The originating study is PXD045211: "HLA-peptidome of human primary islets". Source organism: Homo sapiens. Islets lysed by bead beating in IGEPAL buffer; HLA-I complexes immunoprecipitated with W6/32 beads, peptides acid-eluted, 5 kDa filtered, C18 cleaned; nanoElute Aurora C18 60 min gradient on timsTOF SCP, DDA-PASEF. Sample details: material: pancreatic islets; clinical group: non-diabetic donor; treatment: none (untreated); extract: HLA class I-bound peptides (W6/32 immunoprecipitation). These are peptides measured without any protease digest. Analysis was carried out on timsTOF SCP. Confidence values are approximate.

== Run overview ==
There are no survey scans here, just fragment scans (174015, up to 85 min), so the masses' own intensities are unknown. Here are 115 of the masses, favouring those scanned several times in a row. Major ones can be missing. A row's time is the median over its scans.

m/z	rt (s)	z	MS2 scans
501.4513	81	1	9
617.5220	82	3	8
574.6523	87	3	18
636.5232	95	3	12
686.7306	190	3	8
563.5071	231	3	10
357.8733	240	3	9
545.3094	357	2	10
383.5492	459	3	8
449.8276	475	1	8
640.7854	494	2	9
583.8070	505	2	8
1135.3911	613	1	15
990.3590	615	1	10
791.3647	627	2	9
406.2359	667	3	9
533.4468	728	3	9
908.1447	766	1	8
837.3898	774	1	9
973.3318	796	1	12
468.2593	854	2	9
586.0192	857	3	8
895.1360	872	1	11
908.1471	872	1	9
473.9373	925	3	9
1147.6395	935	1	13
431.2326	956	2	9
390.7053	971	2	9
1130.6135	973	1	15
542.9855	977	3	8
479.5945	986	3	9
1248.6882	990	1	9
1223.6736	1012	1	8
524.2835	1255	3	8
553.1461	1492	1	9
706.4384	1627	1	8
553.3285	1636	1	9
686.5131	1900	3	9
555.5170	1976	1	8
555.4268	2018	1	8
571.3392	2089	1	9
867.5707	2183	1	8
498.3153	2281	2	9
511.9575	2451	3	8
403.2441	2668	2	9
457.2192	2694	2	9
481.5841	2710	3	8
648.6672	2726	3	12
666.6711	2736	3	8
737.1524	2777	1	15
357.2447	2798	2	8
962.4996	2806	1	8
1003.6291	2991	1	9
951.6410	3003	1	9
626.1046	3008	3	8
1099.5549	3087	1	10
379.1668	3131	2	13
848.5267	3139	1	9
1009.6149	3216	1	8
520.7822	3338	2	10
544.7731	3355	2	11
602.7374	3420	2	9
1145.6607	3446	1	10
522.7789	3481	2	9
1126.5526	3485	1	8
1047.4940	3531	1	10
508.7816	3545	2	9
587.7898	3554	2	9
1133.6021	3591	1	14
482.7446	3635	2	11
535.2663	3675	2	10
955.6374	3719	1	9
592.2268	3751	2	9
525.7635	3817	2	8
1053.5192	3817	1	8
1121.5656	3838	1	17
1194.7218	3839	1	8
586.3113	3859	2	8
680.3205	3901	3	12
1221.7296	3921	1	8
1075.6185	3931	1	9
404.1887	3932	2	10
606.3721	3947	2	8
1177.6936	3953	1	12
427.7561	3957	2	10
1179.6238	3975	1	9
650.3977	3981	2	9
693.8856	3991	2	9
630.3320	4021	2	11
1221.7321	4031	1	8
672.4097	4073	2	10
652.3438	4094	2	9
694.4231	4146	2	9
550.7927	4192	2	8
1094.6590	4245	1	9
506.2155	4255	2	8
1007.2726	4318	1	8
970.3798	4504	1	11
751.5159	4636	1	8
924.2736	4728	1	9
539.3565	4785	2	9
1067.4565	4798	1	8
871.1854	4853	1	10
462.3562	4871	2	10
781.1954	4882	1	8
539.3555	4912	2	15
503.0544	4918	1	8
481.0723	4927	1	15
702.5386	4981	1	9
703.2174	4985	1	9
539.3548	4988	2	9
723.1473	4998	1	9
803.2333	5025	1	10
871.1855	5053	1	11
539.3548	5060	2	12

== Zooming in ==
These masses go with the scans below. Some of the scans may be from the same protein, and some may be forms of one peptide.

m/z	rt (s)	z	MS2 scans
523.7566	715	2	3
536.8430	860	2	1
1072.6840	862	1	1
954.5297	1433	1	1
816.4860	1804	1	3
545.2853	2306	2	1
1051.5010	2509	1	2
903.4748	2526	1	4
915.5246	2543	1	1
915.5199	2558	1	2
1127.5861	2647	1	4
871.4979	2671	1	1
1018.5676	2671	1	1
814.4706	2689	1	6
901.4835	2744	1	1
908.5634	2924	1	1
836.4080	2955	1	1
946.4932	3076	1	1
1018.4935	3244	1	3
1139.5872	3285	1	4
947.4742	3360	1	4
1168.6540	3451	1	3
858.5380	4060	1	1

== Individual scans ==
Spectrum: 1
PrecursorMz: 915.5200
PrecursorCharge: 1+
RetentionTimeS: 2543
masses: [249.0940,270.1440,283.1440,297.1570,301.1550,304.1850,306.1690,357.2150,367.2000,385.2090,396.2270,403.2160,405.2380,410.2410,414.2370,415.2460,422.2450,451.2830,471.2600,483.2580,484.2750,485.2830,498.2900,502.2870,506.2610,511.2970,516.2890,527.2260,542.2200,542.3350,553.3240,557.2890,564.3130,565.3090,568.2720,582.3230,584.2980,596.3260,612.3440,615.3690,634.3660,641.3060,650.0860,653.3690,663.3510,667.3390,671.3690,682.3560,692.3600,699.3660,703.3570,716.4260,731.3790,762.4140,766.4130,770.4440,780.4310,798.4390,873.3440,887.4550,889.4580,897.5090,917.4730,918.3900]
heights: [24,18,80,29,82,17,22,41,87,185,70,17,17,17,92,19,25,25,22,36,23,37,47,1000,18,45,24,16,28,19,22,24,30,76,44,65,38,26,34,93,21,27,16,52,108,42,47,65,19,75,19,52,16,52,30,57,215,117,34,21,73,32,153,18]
Call: AQTLPTSVV
Conf.: 99%
Runners-up: nothing close
Fragment annotation:
m/z 301.1550: b3
m/z 304.1850: y3
m/z 385.2090: internal-PTSV
m/z 396.2270: b4-H2O
m/z 405.2380: y4
m/z 414.2370: b4
m/z 415.2460: b4 13C
m/z 484.2750: y5-H2O
m/z 502.2870: y5
m/z 511.2970: b5
m/z 612.3440: b6
m/z 615.3690: y6
m/z 671.3690: a7
m/z 682.3560: b7-NH3
m/z 699.3660: b7
m/z 716.4260: y7
m/z 770.4440: a8
m/z 780.4310: b8-H2O
m/z 798.4390: b8
m/z 897.5090: precursor-H2O

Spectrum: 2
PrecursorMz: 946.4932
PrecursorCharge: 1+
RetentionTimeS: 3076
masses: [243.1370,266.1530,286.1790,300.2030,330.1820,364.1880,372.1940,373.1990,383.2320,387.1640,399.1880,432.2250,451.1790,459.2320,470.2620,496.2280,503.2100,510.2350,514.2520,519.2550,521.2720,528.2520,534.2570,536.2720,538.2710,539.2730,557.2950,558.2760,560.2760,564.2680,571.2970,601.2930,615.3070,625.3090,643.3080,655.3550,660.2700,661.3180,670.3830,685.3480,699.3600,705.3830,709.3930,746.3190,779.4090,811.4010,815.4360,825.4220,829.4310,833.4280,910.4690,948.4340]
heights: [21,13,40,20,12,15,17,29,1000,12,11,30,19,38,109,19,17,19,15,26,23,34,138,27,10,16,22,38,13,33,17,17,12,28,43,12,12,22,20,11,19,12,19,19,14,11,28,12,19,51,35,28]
Call: ELFSSPPAV
Conf.: 99%
Runners-up: nothing close
Fragment annotation:
m/z 243.1370: b2
m/z 266.1530: internal-PPA
m/z 286.1790: y3
m/z 383.2320: y4
m/z 459.2320: b4-H2O
m/z 470.2620: y5
m/z 536.2720: a5
m/z 539.2730: y6-H2O
m/z 557.2950: y6
m/z 564.2680: b5
m/z 643.3080: b6-H2O
m/z 661.3180: b6
m/z 811.4010: b8-H2O
m/z 829.4310: b8

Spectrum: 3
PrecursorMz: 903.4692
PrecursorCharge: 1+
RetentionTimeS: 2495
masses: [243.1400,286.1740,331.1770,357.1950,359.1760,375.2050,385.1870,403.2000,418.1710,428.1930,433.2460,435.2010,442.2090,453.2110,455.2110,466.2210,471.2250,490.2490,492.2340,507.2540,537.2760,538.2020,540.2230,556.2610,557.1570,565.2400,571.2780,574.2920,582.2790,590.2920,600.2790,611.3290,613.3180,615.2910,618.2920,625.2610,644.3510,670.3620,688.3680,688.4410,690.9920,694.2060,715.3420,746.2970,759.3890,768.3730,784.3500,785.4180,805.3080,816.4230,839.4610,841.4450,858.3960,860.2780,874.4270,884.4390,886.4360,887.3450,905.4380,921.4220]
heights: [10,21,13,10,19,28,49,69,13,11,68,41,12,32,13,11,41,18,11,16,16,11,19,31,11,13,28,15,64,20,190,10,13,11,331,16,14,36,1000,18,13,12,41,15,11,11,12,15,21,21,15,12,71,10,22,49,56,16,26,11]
Call: SQPGTFPAV
Conf.: 90%
Runners-up: nothing close
Fragment annotation:
m/z 286.1740: y3
m/z 403.2000: internal-PGTF
m/z 433.2460: y4
m/z 453.2110: b5-H2O
m/z 471.2250: b5
m/z 590.2920: a6
m/z 600.2790: b6-H2O
m/z 618.2920: b6
m/z 670.3620: y7-H2O
m/z 688.3680: y7
m/z 715.3420: b7
m/z 768.3730: b8-H2O
m/z 816.4230: y8
m/z 886.4360: precursor-NH3

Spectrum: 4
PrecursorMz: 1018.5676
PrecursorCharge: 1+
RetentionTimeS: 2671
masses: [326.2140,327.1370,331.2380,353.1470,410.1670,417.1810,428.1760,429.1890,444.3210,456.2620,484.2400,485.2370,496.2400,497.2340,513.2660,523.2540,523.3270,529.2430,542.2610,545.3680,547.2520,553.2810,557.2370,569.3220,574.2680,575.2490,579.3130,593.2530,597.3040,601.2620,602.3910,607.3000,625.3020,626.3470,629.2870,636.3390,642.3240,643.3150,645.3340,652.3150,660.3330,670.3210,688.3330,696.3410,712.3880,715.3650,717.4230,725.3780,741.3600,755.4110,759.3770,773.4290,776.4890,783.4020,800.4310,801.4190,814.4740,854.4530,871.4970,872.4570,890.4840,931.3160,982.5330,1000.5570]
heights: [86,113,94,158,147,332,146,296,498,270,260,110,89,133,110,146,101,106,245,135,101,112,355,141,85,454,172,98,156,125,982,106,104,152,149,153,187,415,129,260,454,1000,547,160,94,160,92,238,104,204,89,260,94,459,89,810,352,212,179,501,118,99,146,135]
Call: FGPDGTLLAK
Conf.: 99%
Runners-up: nothing close
Fragment annotation:
m/z 327.1370: internal-GPDG
m/z 331.2380: y3
m/z 417.1810: b4
m/z 444.3210: y4
m/z 484.2400: internal-PDGTL
m/z 485.2370: internal-PDGTL 13C
m/z 545.3680: y5
m/z 547.2520: a6
m/z 557.2370: b6-H2O
m/z 575.2490: b6
m/z 602.3910: y6
m/z 660.3330: a7
m/z 670.3210: b7-H2O
m/z 688.3330: b7
m/z 717.4230: y7
m/z 773.4290: a8
m/z 783.4020: b8-H2O
m/z 801.4190: b8
m/z 814.4740: y8
m/z 854.4530: b9-H2O
m/z 871.4970: y9
m/z 872.4570: b9
m/z 1000.5570: precursor-H2O

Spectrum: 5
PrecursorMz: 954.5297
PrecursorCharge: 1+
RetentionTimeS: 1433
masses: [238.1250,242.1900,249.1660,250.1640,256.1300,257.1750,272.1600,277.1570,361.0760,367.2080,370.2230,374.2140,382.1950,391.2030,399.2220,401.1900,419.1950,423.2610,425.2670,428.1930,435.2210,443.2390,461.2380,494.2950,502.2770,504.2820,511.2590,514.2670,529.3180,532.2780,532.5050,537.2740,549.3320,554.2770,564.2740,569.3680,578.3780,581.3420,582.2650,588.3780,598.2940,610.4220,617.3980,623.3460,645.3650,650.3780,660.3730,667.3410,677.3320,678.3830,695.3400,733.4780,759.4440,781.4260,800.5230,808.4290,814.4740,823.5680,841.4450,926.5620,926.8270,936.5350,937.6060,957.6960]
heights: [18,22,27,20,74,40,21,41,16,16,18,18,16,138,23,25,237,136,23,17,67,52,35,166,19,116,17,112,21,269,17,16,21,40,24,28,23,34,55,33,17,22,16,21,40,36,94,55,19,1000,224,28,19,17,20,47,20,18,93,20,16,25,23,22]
Call: IYPSAYIK
Conf.: 99%
Runners-up: nothing close
Fragment annotation:
m/z 242.1900: y2-H2O
m/z 249.1660: a2
m/z 256.1300: internal-PSA
m/z 277.1570: b2
m/z 374.2140: b3
m/z 419.1950: internal-YPSA
m/z 423.2610: y3
m/z 435.2210: internal-SAYI
m/z 443.2390: b4-H2O
m/z 461.2380: b4
m/z 494.2950: y4
m/z 504.2820: a5
m/z 514.2670: b5-H2O
m/z 532.2780: b5
m/z 581.3420: y5
m/z 660.3730: y6-H2O
m/z 667.3410: a6
m/z 677.3320: b6-H2O
m/z 678.3830: y6
m/z 695.3400: b6
m/z 808.4290: b7
m/z 841.4450: y7
m/z 936.5350: precursor-H2O

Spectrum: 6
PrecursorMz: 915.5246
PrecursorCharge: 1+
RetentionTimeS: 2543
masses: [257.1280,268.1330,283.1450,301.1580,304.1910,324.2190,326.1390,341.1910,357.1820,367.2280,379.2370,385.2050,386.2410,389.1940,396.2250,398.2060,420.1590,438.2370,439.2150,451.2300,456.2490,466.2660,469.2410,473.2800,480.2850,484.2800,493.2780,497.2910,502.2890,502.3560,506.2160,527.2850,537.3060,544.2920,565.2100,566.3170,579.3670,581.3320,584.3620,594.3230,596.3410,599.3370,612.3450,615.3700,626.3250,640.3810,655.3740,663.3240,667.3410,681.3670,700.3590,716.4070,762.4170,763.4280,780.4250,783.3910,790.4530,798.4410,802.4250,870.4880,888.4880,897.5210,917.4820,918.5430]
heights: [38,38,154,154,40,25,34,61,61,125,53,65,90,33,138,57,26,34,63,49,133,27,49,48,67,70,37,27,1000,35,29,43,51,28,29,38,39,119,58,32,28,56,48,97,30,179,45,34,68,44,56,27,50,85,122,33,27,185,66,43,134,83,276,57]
The same precursor as scan 1 and at about the same time. Shared peaks include scan 1's b3, b6, b8, y3, y5 and y6.
Call: AQTLPTSVV
Conf.: 99%
Runners-up: nothing close
Fragment annotation:
m/z 301.1580: b3
m/z 304.1910: y3
m/z 385.2050: internal-PTSV
m/z 396.2250: b4-H2O
m/z 484.2800: y5-H2O
m/z 493.2780: b5-H2O
m/z 502.2890: y5
m/z 594.3230: b6-H2O
m/z 612.3450: b6
m/z 615.3700: y6
m/z 681.3670: b7-H2O
m/z 716.4070: y7
m/z 780.4250: b8-H2O
m/z 798.4410: b8
m/z 897.5210: precursor-H2O

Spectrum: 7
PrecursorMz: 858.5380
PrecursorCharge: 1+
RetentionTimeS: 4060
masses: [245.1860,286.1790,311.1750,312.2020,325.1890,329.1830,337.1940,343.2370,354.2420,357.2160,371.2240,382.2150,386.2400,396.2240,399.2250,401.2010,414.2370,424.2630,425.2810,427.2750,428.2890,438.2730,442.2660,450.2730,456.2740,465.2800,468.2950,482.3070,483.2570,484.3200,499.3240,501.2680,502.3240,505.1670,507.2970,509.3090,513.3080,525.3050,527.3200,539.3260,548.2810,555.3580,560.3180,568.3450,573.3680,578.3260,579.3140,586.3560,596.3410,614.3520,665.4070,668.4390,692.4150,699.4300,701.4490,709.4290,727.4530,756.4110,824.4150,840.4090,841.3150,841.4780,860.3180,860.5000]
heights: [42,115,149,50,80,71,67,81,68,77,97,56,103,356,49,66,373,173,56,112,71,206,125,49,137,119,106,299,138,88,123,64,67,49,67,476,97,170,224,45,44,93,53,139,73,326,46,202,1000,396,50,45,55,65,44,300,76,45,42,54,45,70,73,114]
Call: ATIAGLSLL
Conf.: 85%
Runners-up: AIATVASLL, 5%; VSVQSLIL, 5%
Fragment annotation for the leading candidate:
m/z 245.1860: y2
m/z 286.1790: b3
m/z 329.1830: internal-AGLS
m/z 357.2160: b4
m/z 386.2400: a5
m/z 396.2240: b5-H2O
m/z 414.2370: b5
m/z 484.3200: y5-H2O
m/z 499.3240: a6
m/z 502.3240: y5
m/z 509.3090: b6-H2O
m/z 527.3200: b6
m/z 555.3580: y6-H2O
m/z 573.3680: y6
m/z 586.3560: a7
m/z 596.3410: b7-H2O
m/z 614.3520: b7
m/z 668.4390: y7-H2O
m/z 709.4290: b8-H2O
m/z 727.4530: b8

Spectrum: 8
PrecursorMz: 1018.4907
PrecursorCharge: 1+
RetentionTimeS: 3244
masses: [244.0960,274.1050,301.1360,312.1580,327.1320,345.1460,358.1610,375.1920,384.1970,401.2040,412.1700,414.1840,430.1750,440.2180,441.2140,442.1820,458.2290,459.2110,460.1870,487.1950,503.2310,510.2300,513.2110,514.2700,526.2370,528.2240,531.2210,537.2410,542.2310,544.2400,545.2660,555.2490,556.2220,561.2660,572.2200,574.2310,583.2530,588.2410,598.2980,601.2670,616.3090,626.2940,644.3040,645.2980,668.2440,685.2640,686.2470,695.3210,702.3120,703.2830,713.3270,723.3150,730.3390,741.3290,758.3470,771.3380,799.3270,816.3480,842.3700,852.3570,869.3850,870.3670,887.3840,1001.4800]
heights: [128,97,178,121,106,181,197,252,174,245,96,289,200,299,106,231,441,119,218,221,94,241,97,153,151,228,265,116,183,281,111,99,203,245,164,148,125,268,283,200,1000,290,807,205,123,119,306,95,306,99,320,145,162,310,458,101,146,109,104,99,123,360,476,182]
Call: ALDTGWNEL
Conf.: 99%
Runners-up: nothing close
Fragment annotation:
m/z 274.1050: internal-DTG
m/z 375.1920: y3
m/z 401.2040: b4
m/z 430.1750: internal-WNE
m/z 440.2180: b5-H2O
m/z 441.2140: b5-H2O 13C
m/z 458.2290: b5
m/z 460.1870: internal-DTGW
m/z 487.1950: internal-GWNE
m/z 544.2400: y4-NH3
m/z 561.2660: y4
m/z 601.2670: y5-NH3
m/z 616.3090: a6
m/z 626.2940: b6-H2O
m/z 644.3040: b6
m/z 645.2980: b6 13C
m/z 702.3120: y6-NH3
m/z 741.3290: b7-NH3
m/z 758.3470: b7
m/z 816.3480: y7-H2O
m/z 869.3850: b8-H2O
m/z 870.3670: b8-NH3
m/z 887.3840: b8

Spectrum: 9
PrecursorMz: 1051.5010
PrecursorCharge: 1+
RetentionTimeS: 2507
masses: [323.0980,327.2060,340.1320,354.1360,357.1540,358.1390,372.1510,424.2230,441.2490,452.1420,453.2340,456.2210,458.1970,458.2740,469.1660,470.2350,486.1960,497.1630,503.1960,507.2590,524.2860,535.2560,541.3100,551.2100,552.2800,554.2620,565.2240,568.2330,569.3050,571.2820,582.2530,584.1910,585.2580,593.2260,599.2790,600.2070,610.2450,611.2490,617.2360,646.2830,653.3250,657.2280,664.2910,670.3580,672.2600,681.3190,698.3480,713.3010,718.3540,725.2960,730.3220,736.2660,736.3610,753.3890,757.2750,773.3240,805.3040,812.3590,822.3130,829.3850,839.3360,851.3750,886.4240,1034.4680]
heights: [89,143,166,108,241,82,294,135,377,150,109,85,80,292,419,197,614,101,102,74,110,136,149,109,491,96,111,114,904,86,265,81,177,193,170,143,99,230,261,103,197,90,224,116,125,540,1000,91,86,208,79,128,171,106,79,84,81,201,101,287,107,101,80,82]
Call: VINNQEMGF
Conf.: 99%
Runners-up: nothing close
Fragment annotation:
m/z 327.2060: b3
m/z 354.1360: internal-NQE-H2O
m/z 357.1540: internal-NNQ
m/z 372.1510: internal-NQE
m/z 424.2230: b4-NH3
m/z 441.2490: b4
m/z 470.2350: internal-INNQ
m/z 486.1960: internal-NNQE
m/z 503.1960: internal-NQEM
m/z 541.3100: a5
m/z 552.2800: b5-NH3
m/z 569.3050: b5
m/z 593.2260: y5-H2O
m/z 611.2490: y5
m/z 670.3580: a6
m/z 681.3190: b6-NH3
m/z 698.3480: b6
m/z 725.2960: y6
m/z 812.3590: b7-NH3
m/z 822.3130: y7-NH3
m/z 829.3850: b7
m/z 839.3360: y7
m/z 886.4240: b8
m/z 1034.4680: precursor-NH3

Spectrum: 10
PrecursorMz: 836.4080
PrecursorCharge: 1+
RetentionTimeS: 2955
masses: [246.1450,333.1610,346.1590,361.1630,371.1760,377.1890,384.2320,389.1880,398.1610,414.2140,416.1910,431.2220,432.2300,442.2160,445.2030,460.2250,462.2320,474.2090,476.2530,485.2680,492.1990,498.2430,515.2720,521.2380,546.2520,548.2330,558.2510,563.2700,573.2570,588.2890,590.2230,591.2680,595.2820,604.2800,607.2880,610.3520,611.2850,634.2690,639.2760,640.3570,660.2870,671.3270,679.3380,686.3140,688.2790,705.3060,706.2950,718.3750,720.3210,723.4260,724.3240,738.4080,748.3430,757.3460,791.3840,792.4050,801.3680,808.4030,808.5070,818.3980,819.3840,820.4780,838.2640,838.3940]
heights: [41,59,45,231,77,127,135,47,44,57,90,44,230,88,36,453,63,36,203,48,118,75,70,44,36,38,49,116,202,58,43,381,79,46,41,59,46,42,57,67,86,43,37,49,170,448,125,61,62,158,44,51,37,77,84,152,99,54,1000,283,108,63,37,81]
Call: QM[Oxidation]LAMNI
Conf.: 60%
Runners-up: ATGMVMNL, 30%
Fragment annotation for the leading candidate:
m/z 246.1450: y2
m/z 377.1890: y3
m/z 389.1880: b3
m/z 432.2300: a4
m/z 442.2160: b4-H2O
m/z 460.2250: b4
m/z 563.2700: a5
m/z 573.2570: b5-H2O
m/z 591.2680: b5
m/z 688.2790: b6-NH3
m/z 705.3060: b6
m/z 818.3980: precursor-H2O
m/z 819.3840: precursor-NH3

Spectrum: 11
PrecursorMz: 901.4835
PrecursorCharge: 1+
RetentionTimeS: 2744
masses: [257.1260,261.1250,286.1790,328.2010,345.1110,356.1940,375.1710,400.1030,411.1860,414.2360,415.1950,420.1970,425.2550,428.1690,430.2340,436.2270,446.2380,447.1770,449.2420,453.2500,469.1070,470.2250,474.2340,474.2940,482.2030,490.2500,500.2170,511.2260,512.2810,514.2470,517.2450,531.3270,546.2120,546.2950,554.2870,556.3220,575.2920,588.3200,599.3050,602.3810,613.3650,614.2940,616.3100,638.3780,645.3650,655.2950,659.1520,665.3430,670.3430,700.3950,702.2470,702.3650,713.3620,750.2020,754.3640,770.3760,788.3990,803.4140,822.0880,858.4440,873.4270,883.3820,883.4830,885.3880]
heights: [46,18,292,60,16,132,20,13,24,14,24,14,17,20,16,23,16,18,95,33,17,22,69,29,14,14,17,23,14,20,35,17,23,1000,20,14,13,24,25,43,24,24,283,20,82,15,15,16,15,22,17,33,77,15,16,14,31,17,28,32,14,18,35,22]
Call: GQAVPYPGL
Conf.: 99%
Runners-up: nothing close
Fragment annotation:
m/z 257.1260: b3
m/z 261.1250: internal-PY
m/z 286.1790: y3
m/z 328.2010: a4
m/z 356.1940: b4
m/z 415.1950: internal-PYPG
m/z 425.2550: a5
m/z 436.2270: b5-NH3
m/z 449.2420: y4
m/z 453.2500: b5
m/z 546.2950: y5
m/z 588.3200: a6
m/z 616.3100: b6
m/z 645.3650: y6
m/z 713.3620: b7
m/z 770.3760: b8
m/z 883.4830: precursor-H2O

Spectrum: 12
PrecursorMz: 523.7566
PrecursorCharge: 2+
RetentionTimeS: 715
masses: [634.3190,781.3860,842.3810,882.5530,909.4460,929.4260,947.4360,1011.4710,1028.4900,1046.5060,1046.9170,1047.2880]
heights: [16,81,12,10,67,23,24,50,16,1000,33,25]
Call: HQFSRDASV
Conf.: 90%
Runners-up: nothing close
Fragment annotation:
m/z 634.3190: y6
m/z 781.3860: y7
m/z 909.4460: y8
m/z 929.4260: b8
m/z 1046.5060: precursor

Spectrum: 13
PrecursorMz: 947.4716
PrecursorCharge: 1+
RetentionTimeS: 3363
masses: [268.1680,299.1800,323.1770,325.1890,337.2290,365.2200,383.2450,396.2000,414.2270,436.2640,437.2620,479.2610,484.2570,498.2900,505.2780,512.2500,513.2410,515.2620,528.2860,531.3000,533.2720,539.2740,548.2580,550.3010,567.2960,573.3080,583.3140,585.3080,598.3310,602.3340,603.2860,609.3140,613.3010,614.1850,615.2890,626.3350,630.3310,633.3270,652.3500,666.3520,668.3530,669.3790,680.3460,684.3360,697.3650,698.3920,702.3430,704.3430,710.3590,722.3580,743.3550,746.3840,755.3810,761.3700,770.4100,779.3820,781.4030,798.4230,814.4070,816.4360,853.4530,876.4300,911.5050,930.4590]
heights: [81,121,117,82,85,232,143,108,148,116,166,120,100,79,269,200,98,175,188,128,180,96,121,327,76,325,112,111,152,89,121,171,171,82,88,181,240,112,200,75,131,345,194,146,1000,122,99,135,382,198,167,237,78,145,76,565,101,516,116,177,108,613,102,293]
Call: APGPINFTM
Conf.: 99%
Runners-up: nothing close
Fragment annotation:
m/z 268.1680: internal-GPI
m/z 323.1770: b4
m/z 325.1890: internal-PIN
m/z 365.2200: internal-PGPI
m/z 436.2640: b5
m/z 479.2610: internal-PGPIN
m/z 533.2720: b6-NH3
m/z 550.3010: b6
m/z 573.3080: internal-PINFT
m/z 626.3350: internal-PGPINF
m/z 669.3790: a7
m/z 680.3460: b7-NH3
m/z 697.3650: b7
m/z 704.3430: y6-H2O
m/z 722.3580: y6
m/z 761.3700: y7-H2O
m/z 779.3820: y7
m/z 781.4030: b8-NH3
m/z 798.4230: b8
m/z 876.4300: y8
m/z 930.4590: precursor-NH3

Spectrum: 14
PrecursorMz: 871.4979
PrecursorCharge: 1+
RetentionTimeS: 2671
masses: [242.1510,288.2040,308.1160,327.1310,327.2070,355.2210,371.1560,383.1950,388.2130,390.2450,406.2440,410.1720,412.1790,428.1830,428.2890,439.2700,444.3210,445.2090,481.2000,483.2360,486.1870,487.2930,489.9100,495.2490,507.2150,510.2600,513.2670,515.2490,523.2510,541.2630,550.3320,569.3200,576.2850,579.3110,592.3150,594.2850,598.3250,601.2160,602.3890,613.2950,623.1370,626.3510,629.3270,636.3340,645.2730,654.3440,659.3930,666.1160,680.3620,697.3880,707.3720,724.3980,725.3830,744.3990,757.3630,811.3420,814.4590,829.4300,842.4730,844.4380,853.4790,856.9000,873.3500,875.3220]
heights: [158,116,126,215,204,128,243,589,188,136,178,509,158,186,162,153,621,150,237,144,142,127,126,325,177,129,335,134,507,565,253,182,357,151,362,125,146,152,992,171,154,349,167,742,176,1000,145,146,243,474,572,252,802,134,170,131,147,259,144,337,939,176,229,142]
Relative to scan 4, the neutral mass is about 147.07 Da lighter. The peaks in common include scan 4's y4, y6 and y8. Moved by the same mass: scan 4's b6 to 428.1830 (b5 here), b7 to 541.2630 (b6 here), b8 to 654.3440 (b7 here), b9 to 725.3830 (b8 here).
Call: GPDGTLLAK
Conf.: 99%
Runners-up: nothing close
Fragment annotation:
m/z 327.1310: b4
m/z 371.1560: internal-PDGT
m/z 410.1720: b5-H2O
m/z 428.1830: b5
m/z 444.3210: y4
m/z 513.2670: a6
m/z 523.2510: b6-H2O
m/z 541.2630: b6
m/z 602.3890: y6
m/z 626.3510: a7
m/z 636.3340: b7-H2O
m/z 654.3440: b7
m/z 697.3880: a8
m/z 707.3720: b8-H2O
m/z 725.3830: b8
m/z 814.4590: y8
m/z 853.4790: precursor-H2O

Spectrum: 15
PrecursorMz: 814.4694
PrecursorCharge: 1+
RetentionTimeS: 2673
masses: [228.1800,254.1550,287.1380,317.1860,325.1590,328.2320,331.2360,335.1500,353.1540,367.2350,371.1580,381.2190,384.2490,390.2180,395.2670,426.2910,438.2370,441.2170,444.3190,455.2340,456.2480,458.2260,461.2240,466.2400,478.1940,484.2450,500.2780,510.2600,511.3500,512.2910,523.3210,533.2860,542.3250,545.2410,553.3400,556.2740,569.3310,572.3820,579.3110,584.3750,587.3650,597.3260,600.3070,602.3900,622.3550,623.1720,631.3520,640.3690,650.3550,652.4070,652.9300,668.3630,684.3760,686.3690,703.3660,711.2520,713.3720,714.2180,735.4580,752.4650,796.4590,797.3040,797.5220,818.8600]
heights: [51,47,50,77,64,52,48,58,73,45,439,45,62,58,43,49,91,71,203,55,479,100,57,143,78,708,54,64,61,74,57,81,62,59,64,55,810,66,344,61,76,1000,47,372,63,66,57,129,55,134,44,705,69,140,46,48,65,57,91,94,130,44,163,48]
Compared with scan 14, this peptide measures about 57.03 Da lighter. Shared peaks include scan 14's y4 and y6. Moved by the same mass: scan 14's b5 to 371.1580 (b4 here), b6 to 484.2450 (b5 here), b7 to 597.3260 (b6 here), b8 to 668.3630 (b7 here).
Call: PDGTLLAK
Conf.: 98%
Runners-up: nothing close
Fragment annotation:
m/z 331.2360: y3
m/z 371.1580: b4
m/z 444.3190: y4
m/z 456.2480: a5
m/z 484.2450: b5
m/z 569.3310: a6
m/z 579.3110: b6-H2O
m/z 584.3750: y6-H2O
m/z 597.3260: b6
m/z 602.3900: y6
m/z 640.3690: a7
m/z 650.3550: b7-H2O
m/z 668.3630: b7
m/z 796.4590: precursor-H2O

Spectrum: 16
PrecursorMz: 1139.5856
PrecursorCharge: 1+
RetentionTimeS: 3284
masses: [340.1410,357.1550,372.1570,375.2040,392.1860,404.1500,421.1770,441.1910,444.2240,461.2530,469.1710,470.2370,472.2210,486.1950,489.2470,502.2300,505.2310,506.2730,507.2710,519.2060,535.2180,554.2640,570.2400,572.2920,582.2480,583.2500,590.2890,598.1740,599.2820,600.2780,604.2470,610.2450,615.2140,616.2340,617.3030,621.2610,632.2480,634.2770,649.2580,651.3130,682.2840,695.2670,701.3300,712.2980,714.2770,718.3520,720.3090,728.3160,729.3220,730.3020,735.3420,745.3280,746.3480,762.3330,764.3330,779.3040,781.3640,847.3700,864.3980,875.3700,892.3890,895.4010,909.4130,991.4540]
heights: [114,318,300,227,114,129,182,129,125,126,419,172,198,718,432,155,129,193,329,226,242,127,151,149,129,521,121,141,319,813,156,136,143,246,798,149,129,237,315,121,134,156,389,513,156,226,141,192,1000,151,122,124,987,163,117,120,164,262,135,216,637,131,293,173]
Call: FLNNQEYVL
Conf.: 99%
Runners-up: nothing close
Fragment annotation:
m/z 357.1550: internal-NNQ
m/z 372.1570: internal-NQE
m/z 375.2040: b3
m/z 392.1860: internal-EYV
m/z 421.1770: internal-QEY
m/z 461.2530: a4
m/z 470.2370: internal-LNNQ
m/z 472.2210: b4-NH3
m/z 486.1950: internal-NNQE
m/z 489.2470: b4
m/z 535.2180: internal-NQEY
m/z 600.2780: b5-NH3
m/z 617.3030: b5
m/z 718.3520: a6
m/z 729.3220: b6-NH3
m/z 746.3480: b6
m/z 892.3890: b7-NH3
m/z 909.4130: b7
m/z 991.4540: b8-NH3

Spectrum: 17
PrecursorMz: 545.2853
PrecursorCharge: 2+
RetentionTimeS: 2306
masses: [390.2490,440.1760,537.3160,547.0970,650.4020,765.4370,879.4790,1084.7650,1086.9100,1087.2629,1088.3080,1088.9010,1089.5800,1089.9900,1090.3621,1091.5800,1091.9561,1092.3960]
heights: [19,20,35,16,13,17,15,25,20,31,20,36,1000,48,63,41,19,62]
Call: [Gln->pyro-Glu]-QVNDLFSRK
Conf.: 90%
Runners-up: nothing close
Fragment annotation:
m/z 390.2490: y3
m/z 440.1760: b4
m/z 537.3160: y4
m/z 650.4020: y5
m/z 765.4370: y6
m/z 879.4790: y7
m/z 1089.5800: precursor

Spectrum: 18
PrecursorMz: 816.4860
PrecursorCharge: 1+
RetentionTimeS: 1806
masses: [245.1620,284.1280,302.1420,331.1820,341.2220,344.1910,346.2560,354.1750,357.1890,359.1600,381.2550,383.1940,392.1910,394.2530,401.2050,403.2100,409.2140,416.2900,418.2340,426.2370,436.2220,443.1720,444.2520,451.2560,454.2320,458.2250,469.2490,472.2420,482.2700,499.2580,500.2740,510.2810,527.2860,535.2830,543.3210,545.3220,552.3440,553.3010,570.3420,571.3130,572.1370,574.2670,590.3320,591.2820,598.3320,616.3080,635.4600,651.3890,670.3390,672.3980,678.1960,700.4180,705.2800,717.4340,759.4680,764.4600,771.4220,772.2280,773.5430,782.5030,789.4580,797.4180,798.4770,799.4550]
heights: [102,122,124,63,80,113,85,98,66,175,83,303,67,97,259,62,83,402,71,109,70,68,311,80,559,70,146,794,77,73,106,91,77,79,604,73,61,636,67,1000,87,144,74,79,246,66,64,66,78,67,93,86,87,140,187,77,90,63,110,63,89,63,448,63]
Call: GLTEAVKV
Conf.: 99%
Runners-up: nothing close
Fragment annotation:
m/z 284.1280: internal-TEA-H2O
m/z 302.1420: internal-TEA
m/z 383.1940: b4-H2O
m/z 401.2050: b4
m/z 416.2900: y4
m/z 444.2520: a5
m/z 454.2320: b5-H2O
m/z 472.2420: b5
m/z 543.3210: a6
m/z 553.3010: b6-H2O
m/z 571.3130: b6
m/z 759.4680: y7
m/z 798.4770: precursor-H2O
m/z 799.4550: precursor-NH3

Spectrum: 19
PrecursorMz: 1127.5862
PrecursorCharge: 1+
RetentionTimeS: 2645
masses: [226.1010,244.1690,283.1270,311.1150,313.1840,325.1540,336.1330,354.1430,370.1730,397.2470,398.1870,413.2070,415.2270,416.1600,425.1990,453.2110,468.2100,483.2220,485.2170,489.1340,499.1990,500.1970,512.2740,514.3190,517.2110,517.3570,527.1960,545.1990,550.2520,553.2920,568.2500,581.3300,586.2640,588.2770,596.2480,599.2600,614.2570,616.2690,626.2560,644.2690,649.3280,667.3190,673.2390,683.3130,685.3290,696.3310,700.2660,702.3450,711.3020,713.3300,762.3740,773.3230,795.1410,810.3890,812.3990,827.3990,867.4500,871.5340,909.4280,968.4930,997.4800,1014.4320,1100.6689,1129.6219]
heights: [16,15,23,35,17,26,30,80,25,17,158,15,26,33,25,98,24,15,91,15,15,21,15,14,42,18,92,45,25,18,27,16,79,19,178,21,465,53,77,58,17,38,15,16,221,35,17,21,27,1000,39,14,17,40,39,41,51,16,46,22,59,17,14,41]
Call: PYHSEVPVSL
Conf.: 99%
Runners-up: nothing close
Fragment annotation:
m/z 336.1330: internal-HSE-H2O
m/z 354.1430: internal-HSE
m/z 370.1730: a3
m/z 397.2470: y4-H2O
m/z 398.1870: b3
m/z 413.2070: internal-SEVP
m/z 453.2110: internal-HSEV
m/z 485.2170: b4
m/z 514.3190: y5
m/z 517.2110: internal-YHSE
m/z 586.2640: a5
m/z 596.2480: b5-H2O
m/z 614.2570: b5
m/z 685.3290: a6
m/z 713.3300: b6
m/z 810.3890: b7
m/z 867.4500: y8
m/z 909.4280: b8

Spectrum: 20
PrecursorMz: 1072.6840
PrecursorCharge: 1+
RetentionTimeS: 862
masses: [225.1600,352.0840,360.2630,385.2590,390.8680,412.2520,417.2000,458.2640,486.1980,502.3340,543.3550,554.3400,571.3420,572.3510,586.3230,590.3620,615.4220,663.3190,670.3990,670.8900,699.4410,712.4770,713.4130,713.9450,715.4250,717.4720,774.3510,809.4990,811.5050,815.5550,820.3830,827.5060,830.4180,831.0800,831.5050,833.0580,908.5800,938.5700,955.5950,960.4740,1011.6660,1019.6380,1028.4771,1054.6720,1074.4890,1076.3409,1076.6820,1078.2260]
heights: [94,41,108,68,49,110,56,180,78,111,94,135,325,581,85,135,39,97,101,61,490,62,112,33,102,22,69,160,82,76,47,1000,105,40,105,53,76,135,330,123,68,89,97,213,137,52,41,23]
Call: KITDLKQKV
Conf.: 99%
Runners-up: nothing close
Fragment annotation:
m/z 385.2590: internal-KQK
m/z 458.2640: b4
m/z 502.3340: y4
m/z 543.3550: a5
m/z 571.3420: b5
m/z 615.4220: y5
m/z 699.4410: b6
m/z 713.4130: y6-NH3
m/z 809.4990: b7-H2O
m/z 827.5060: b7
m/z 831.5050: y7
m/z 938.5700: b8-NH3
m/z 955.5950: b8
m/z 1054.6720: precursor-H2O

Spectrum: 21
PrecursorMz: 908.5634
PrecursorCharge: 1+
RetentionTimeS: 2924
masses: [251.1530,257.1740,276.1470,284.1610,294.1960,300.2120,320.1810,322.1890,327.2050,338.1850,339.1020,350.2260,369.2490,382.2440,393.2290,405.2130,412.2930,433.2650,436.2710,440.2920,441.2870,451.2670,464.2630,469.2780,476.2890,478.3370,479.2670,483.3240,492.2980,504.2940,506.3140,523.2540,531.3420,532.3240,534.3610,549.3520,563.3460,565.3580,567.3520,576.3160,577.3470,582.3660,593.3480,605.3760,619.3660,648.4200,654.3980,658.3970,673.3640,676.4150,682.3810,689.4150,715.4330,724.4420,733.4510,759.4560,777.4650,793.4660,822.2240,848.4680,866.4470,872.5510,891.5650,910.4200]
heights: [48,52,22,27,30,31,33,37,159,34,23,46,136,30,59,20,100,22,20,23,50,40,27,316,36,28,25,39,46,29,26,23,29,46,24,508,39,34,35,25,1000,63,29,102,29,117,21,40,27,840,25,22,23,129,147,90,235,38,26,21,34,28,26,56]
Call: ALAALHVTL
Conf.: 99%
Runners-up: nothing close
Fragment annotation:
m/z 251.1530: internal-LH
m/z 322.1890: internal-ALH
m/z 327.2050: b4
m/z 338.1850: internal-HVT
m/z 350.2260: internal-LHV
m/z 369.2490: internal-LAAL
m/z 393.2290: internal-AALH
m/z 412.2930: a5
m/z 440.2920: b5
m/z 451.2670: y4-H2O
m/z 469.2780: y4
m/z 549.3520: a6
m/z 577.3470: b6
m/z 582.3660: y5
m/z 648.4200: a7
m/z 658.3970: b7-H2O
m/z 676.4150: b7
m/z 724.4420: y7
m/z 759.4560: b8-H2O
m/z 777.4650: b8

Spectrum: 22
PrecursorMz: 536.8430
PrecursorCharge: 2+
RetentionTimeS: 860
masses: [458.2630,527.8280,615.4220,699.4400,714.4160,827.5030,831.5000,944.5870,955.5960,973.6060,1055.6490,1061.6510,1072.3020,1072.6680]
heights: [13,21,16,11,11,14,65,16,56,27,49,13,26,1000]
Same neutral mass as scan 20, at another charge and at about the same time. The peaks in common include that scan's b4, b6, b7, b8, y5 and y7.
Call: KITDLKQKV
Conf.: 99%
Runners-up: nothing close
Fragment annotation:
m/z 458.2630: b4
m/z 527.8280: precursor-H2O++
m/z 615.4220: y5
m/z 699.4400: b6
m/z 827.5030: b7
m/z 831.5000: y7
m/z 944.5870: y8
m/z 955.5960: b8
m/z 1072.6680: precursor

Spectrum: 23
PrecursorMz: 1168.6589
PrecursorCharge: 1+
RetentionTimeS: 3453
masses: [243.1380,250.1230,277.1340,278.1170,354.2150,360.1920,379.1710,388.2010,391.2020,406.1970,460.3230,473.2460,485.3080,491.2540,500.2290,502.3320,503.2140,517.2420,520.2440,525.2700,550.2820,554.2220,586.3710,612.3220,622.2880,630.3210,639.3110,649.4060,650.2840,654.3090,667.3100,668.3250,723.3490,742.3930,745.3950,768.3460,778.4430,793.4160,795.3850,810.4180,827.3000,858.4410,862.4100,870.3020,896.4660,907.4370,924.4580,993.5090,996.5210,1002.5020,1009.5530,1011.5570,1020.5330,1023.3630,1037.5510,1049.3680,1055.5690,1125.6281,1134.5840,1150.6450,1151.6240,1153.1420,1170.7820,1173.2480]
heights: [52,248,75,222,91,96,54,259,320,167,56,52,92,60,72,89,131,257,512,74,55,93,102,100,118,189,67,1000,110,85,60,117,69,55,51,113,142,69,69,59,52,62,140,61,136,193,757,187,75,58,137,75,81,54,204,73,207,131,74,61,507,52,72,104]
Call: NYIEFTRIL
Conf.: 99%
Runners-up: nothing close
Fragment annotation:
m/z 243.1380: internal-IE
m/z 250.1230: a2
m/z 278.1170: b2
m/z 391.2020: b3
m/z 406.1970: internal-YIE
m/z 485.3080: y4-NH3
m/z 491.2540: internal-IEFT
m/z 502.3320: y4
m/z 503.2140: b4-NH3
m/z 520.2440: b4
m/z 639.3110: a5
m/z 649.4060: y5
m/z 650.2840: b5-NH3
m/z 667.3100: b5
m/z 768.3460: b6
m/z 778.4430: y6
m/z 896.4660: a7
m/z 907.4370: b7-NH3
m/z 924.4580: b7
m/z 1009.5530: a8
m/z 1020.5330: b8-NH3
m/z 1037.5510: b8
m/z 1150.6450: precursor-H2O
m/z 1151.6240: precursor-NH3

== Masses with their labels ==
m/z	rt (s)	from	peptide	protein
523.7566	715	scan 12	HQFSRDASV	SPTBN1
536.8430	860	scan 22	KITDLKQKV	GTF2I
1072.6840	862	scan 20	KITDLKQKV	GTF2I
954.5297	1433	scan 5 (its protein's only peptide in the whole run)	IYPSAYIK	SMAD4 (rests on one peptide)
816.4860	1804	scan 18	GLTEAVKV	GTF2I
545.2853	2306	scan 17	[Gln->pyro-Glu]-QVNDLFSRK	GTF2I (or a close relative)
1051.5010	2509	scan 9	VINNQEMGF	SPTBN1
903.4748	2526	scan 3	SQPGTFPAV	NFAT5
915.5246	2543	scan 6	AQTLPTSVV	SPTBN1
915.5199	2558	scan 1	AQTLPTSVV	SPTBN1
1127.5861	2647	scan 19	PYHSEVPVSL	SPTBN1
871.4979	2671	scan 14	GPDGTLLAK	NIT2
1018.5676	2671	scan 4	FGPDGTLLAK	NIT2
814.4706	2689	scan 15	PDGTLLAK	NIT2
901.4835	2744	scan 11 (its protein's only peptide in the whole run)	GQAVPYPGL	VPS37B (rests on one peptide)
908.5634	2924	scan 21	ALAALHVTL	SLC39A1
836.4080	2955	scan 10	QM[Oxidation]LAMNI (uncertain)	-
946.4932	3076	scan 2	ELFSSPPAV	NFAT5
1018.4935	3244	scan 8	ALDTGWNEL	SPTBN1
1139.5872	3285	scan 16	FLNNQEYVL	SPTBN1
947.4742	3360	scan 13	APGPINFTM	MYL12A (or a close relative)
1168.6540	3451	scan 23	NYIEFTRIL	MYL12A (or a close relative)
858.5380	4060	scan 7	ATIAGLSLL	ALKBH7

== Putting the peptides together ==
- Scans 1, 6, 8, 9, 12, 16 and 19: 6 peptides of Spectrin beta chain, non-erythrocytic 1 (SPTBN1, Q01082). These scans cover residues 1146-1154, 1184-1192, 2020-2028, 2228-2236, 2248-2257 and 2326-2334 of its 2364 residues.
- Scans 2 and 3: 2 peptides of Nuclear factor of activated T-cells 5 (NFAT5, O94916). These scans cover residues 684-692 and 953-961 of its 1531 residues.
- Scans 4, 14 and 15: 3 peptides of Omega-amidase NIT2 (NIT2, Q9NQR4). These scans cover residues 100-109 of its 276 residues.
- Scans 13 and 23: 2 peptides of Myosin regulatory light chain 12A (MYL12A, P19105). These scans cover residues 76-84 and 154-162 of its 171 residues. Each could also come from a close relative.
- Scans 17, 18, 20 and 22: 3 peptides of General transcription factor II-I (GTF2I, P78347). These scans cover residues 588-595, 729-737 and 871-879 of its 998 residues. 1 of the peptides could also come from a close relative.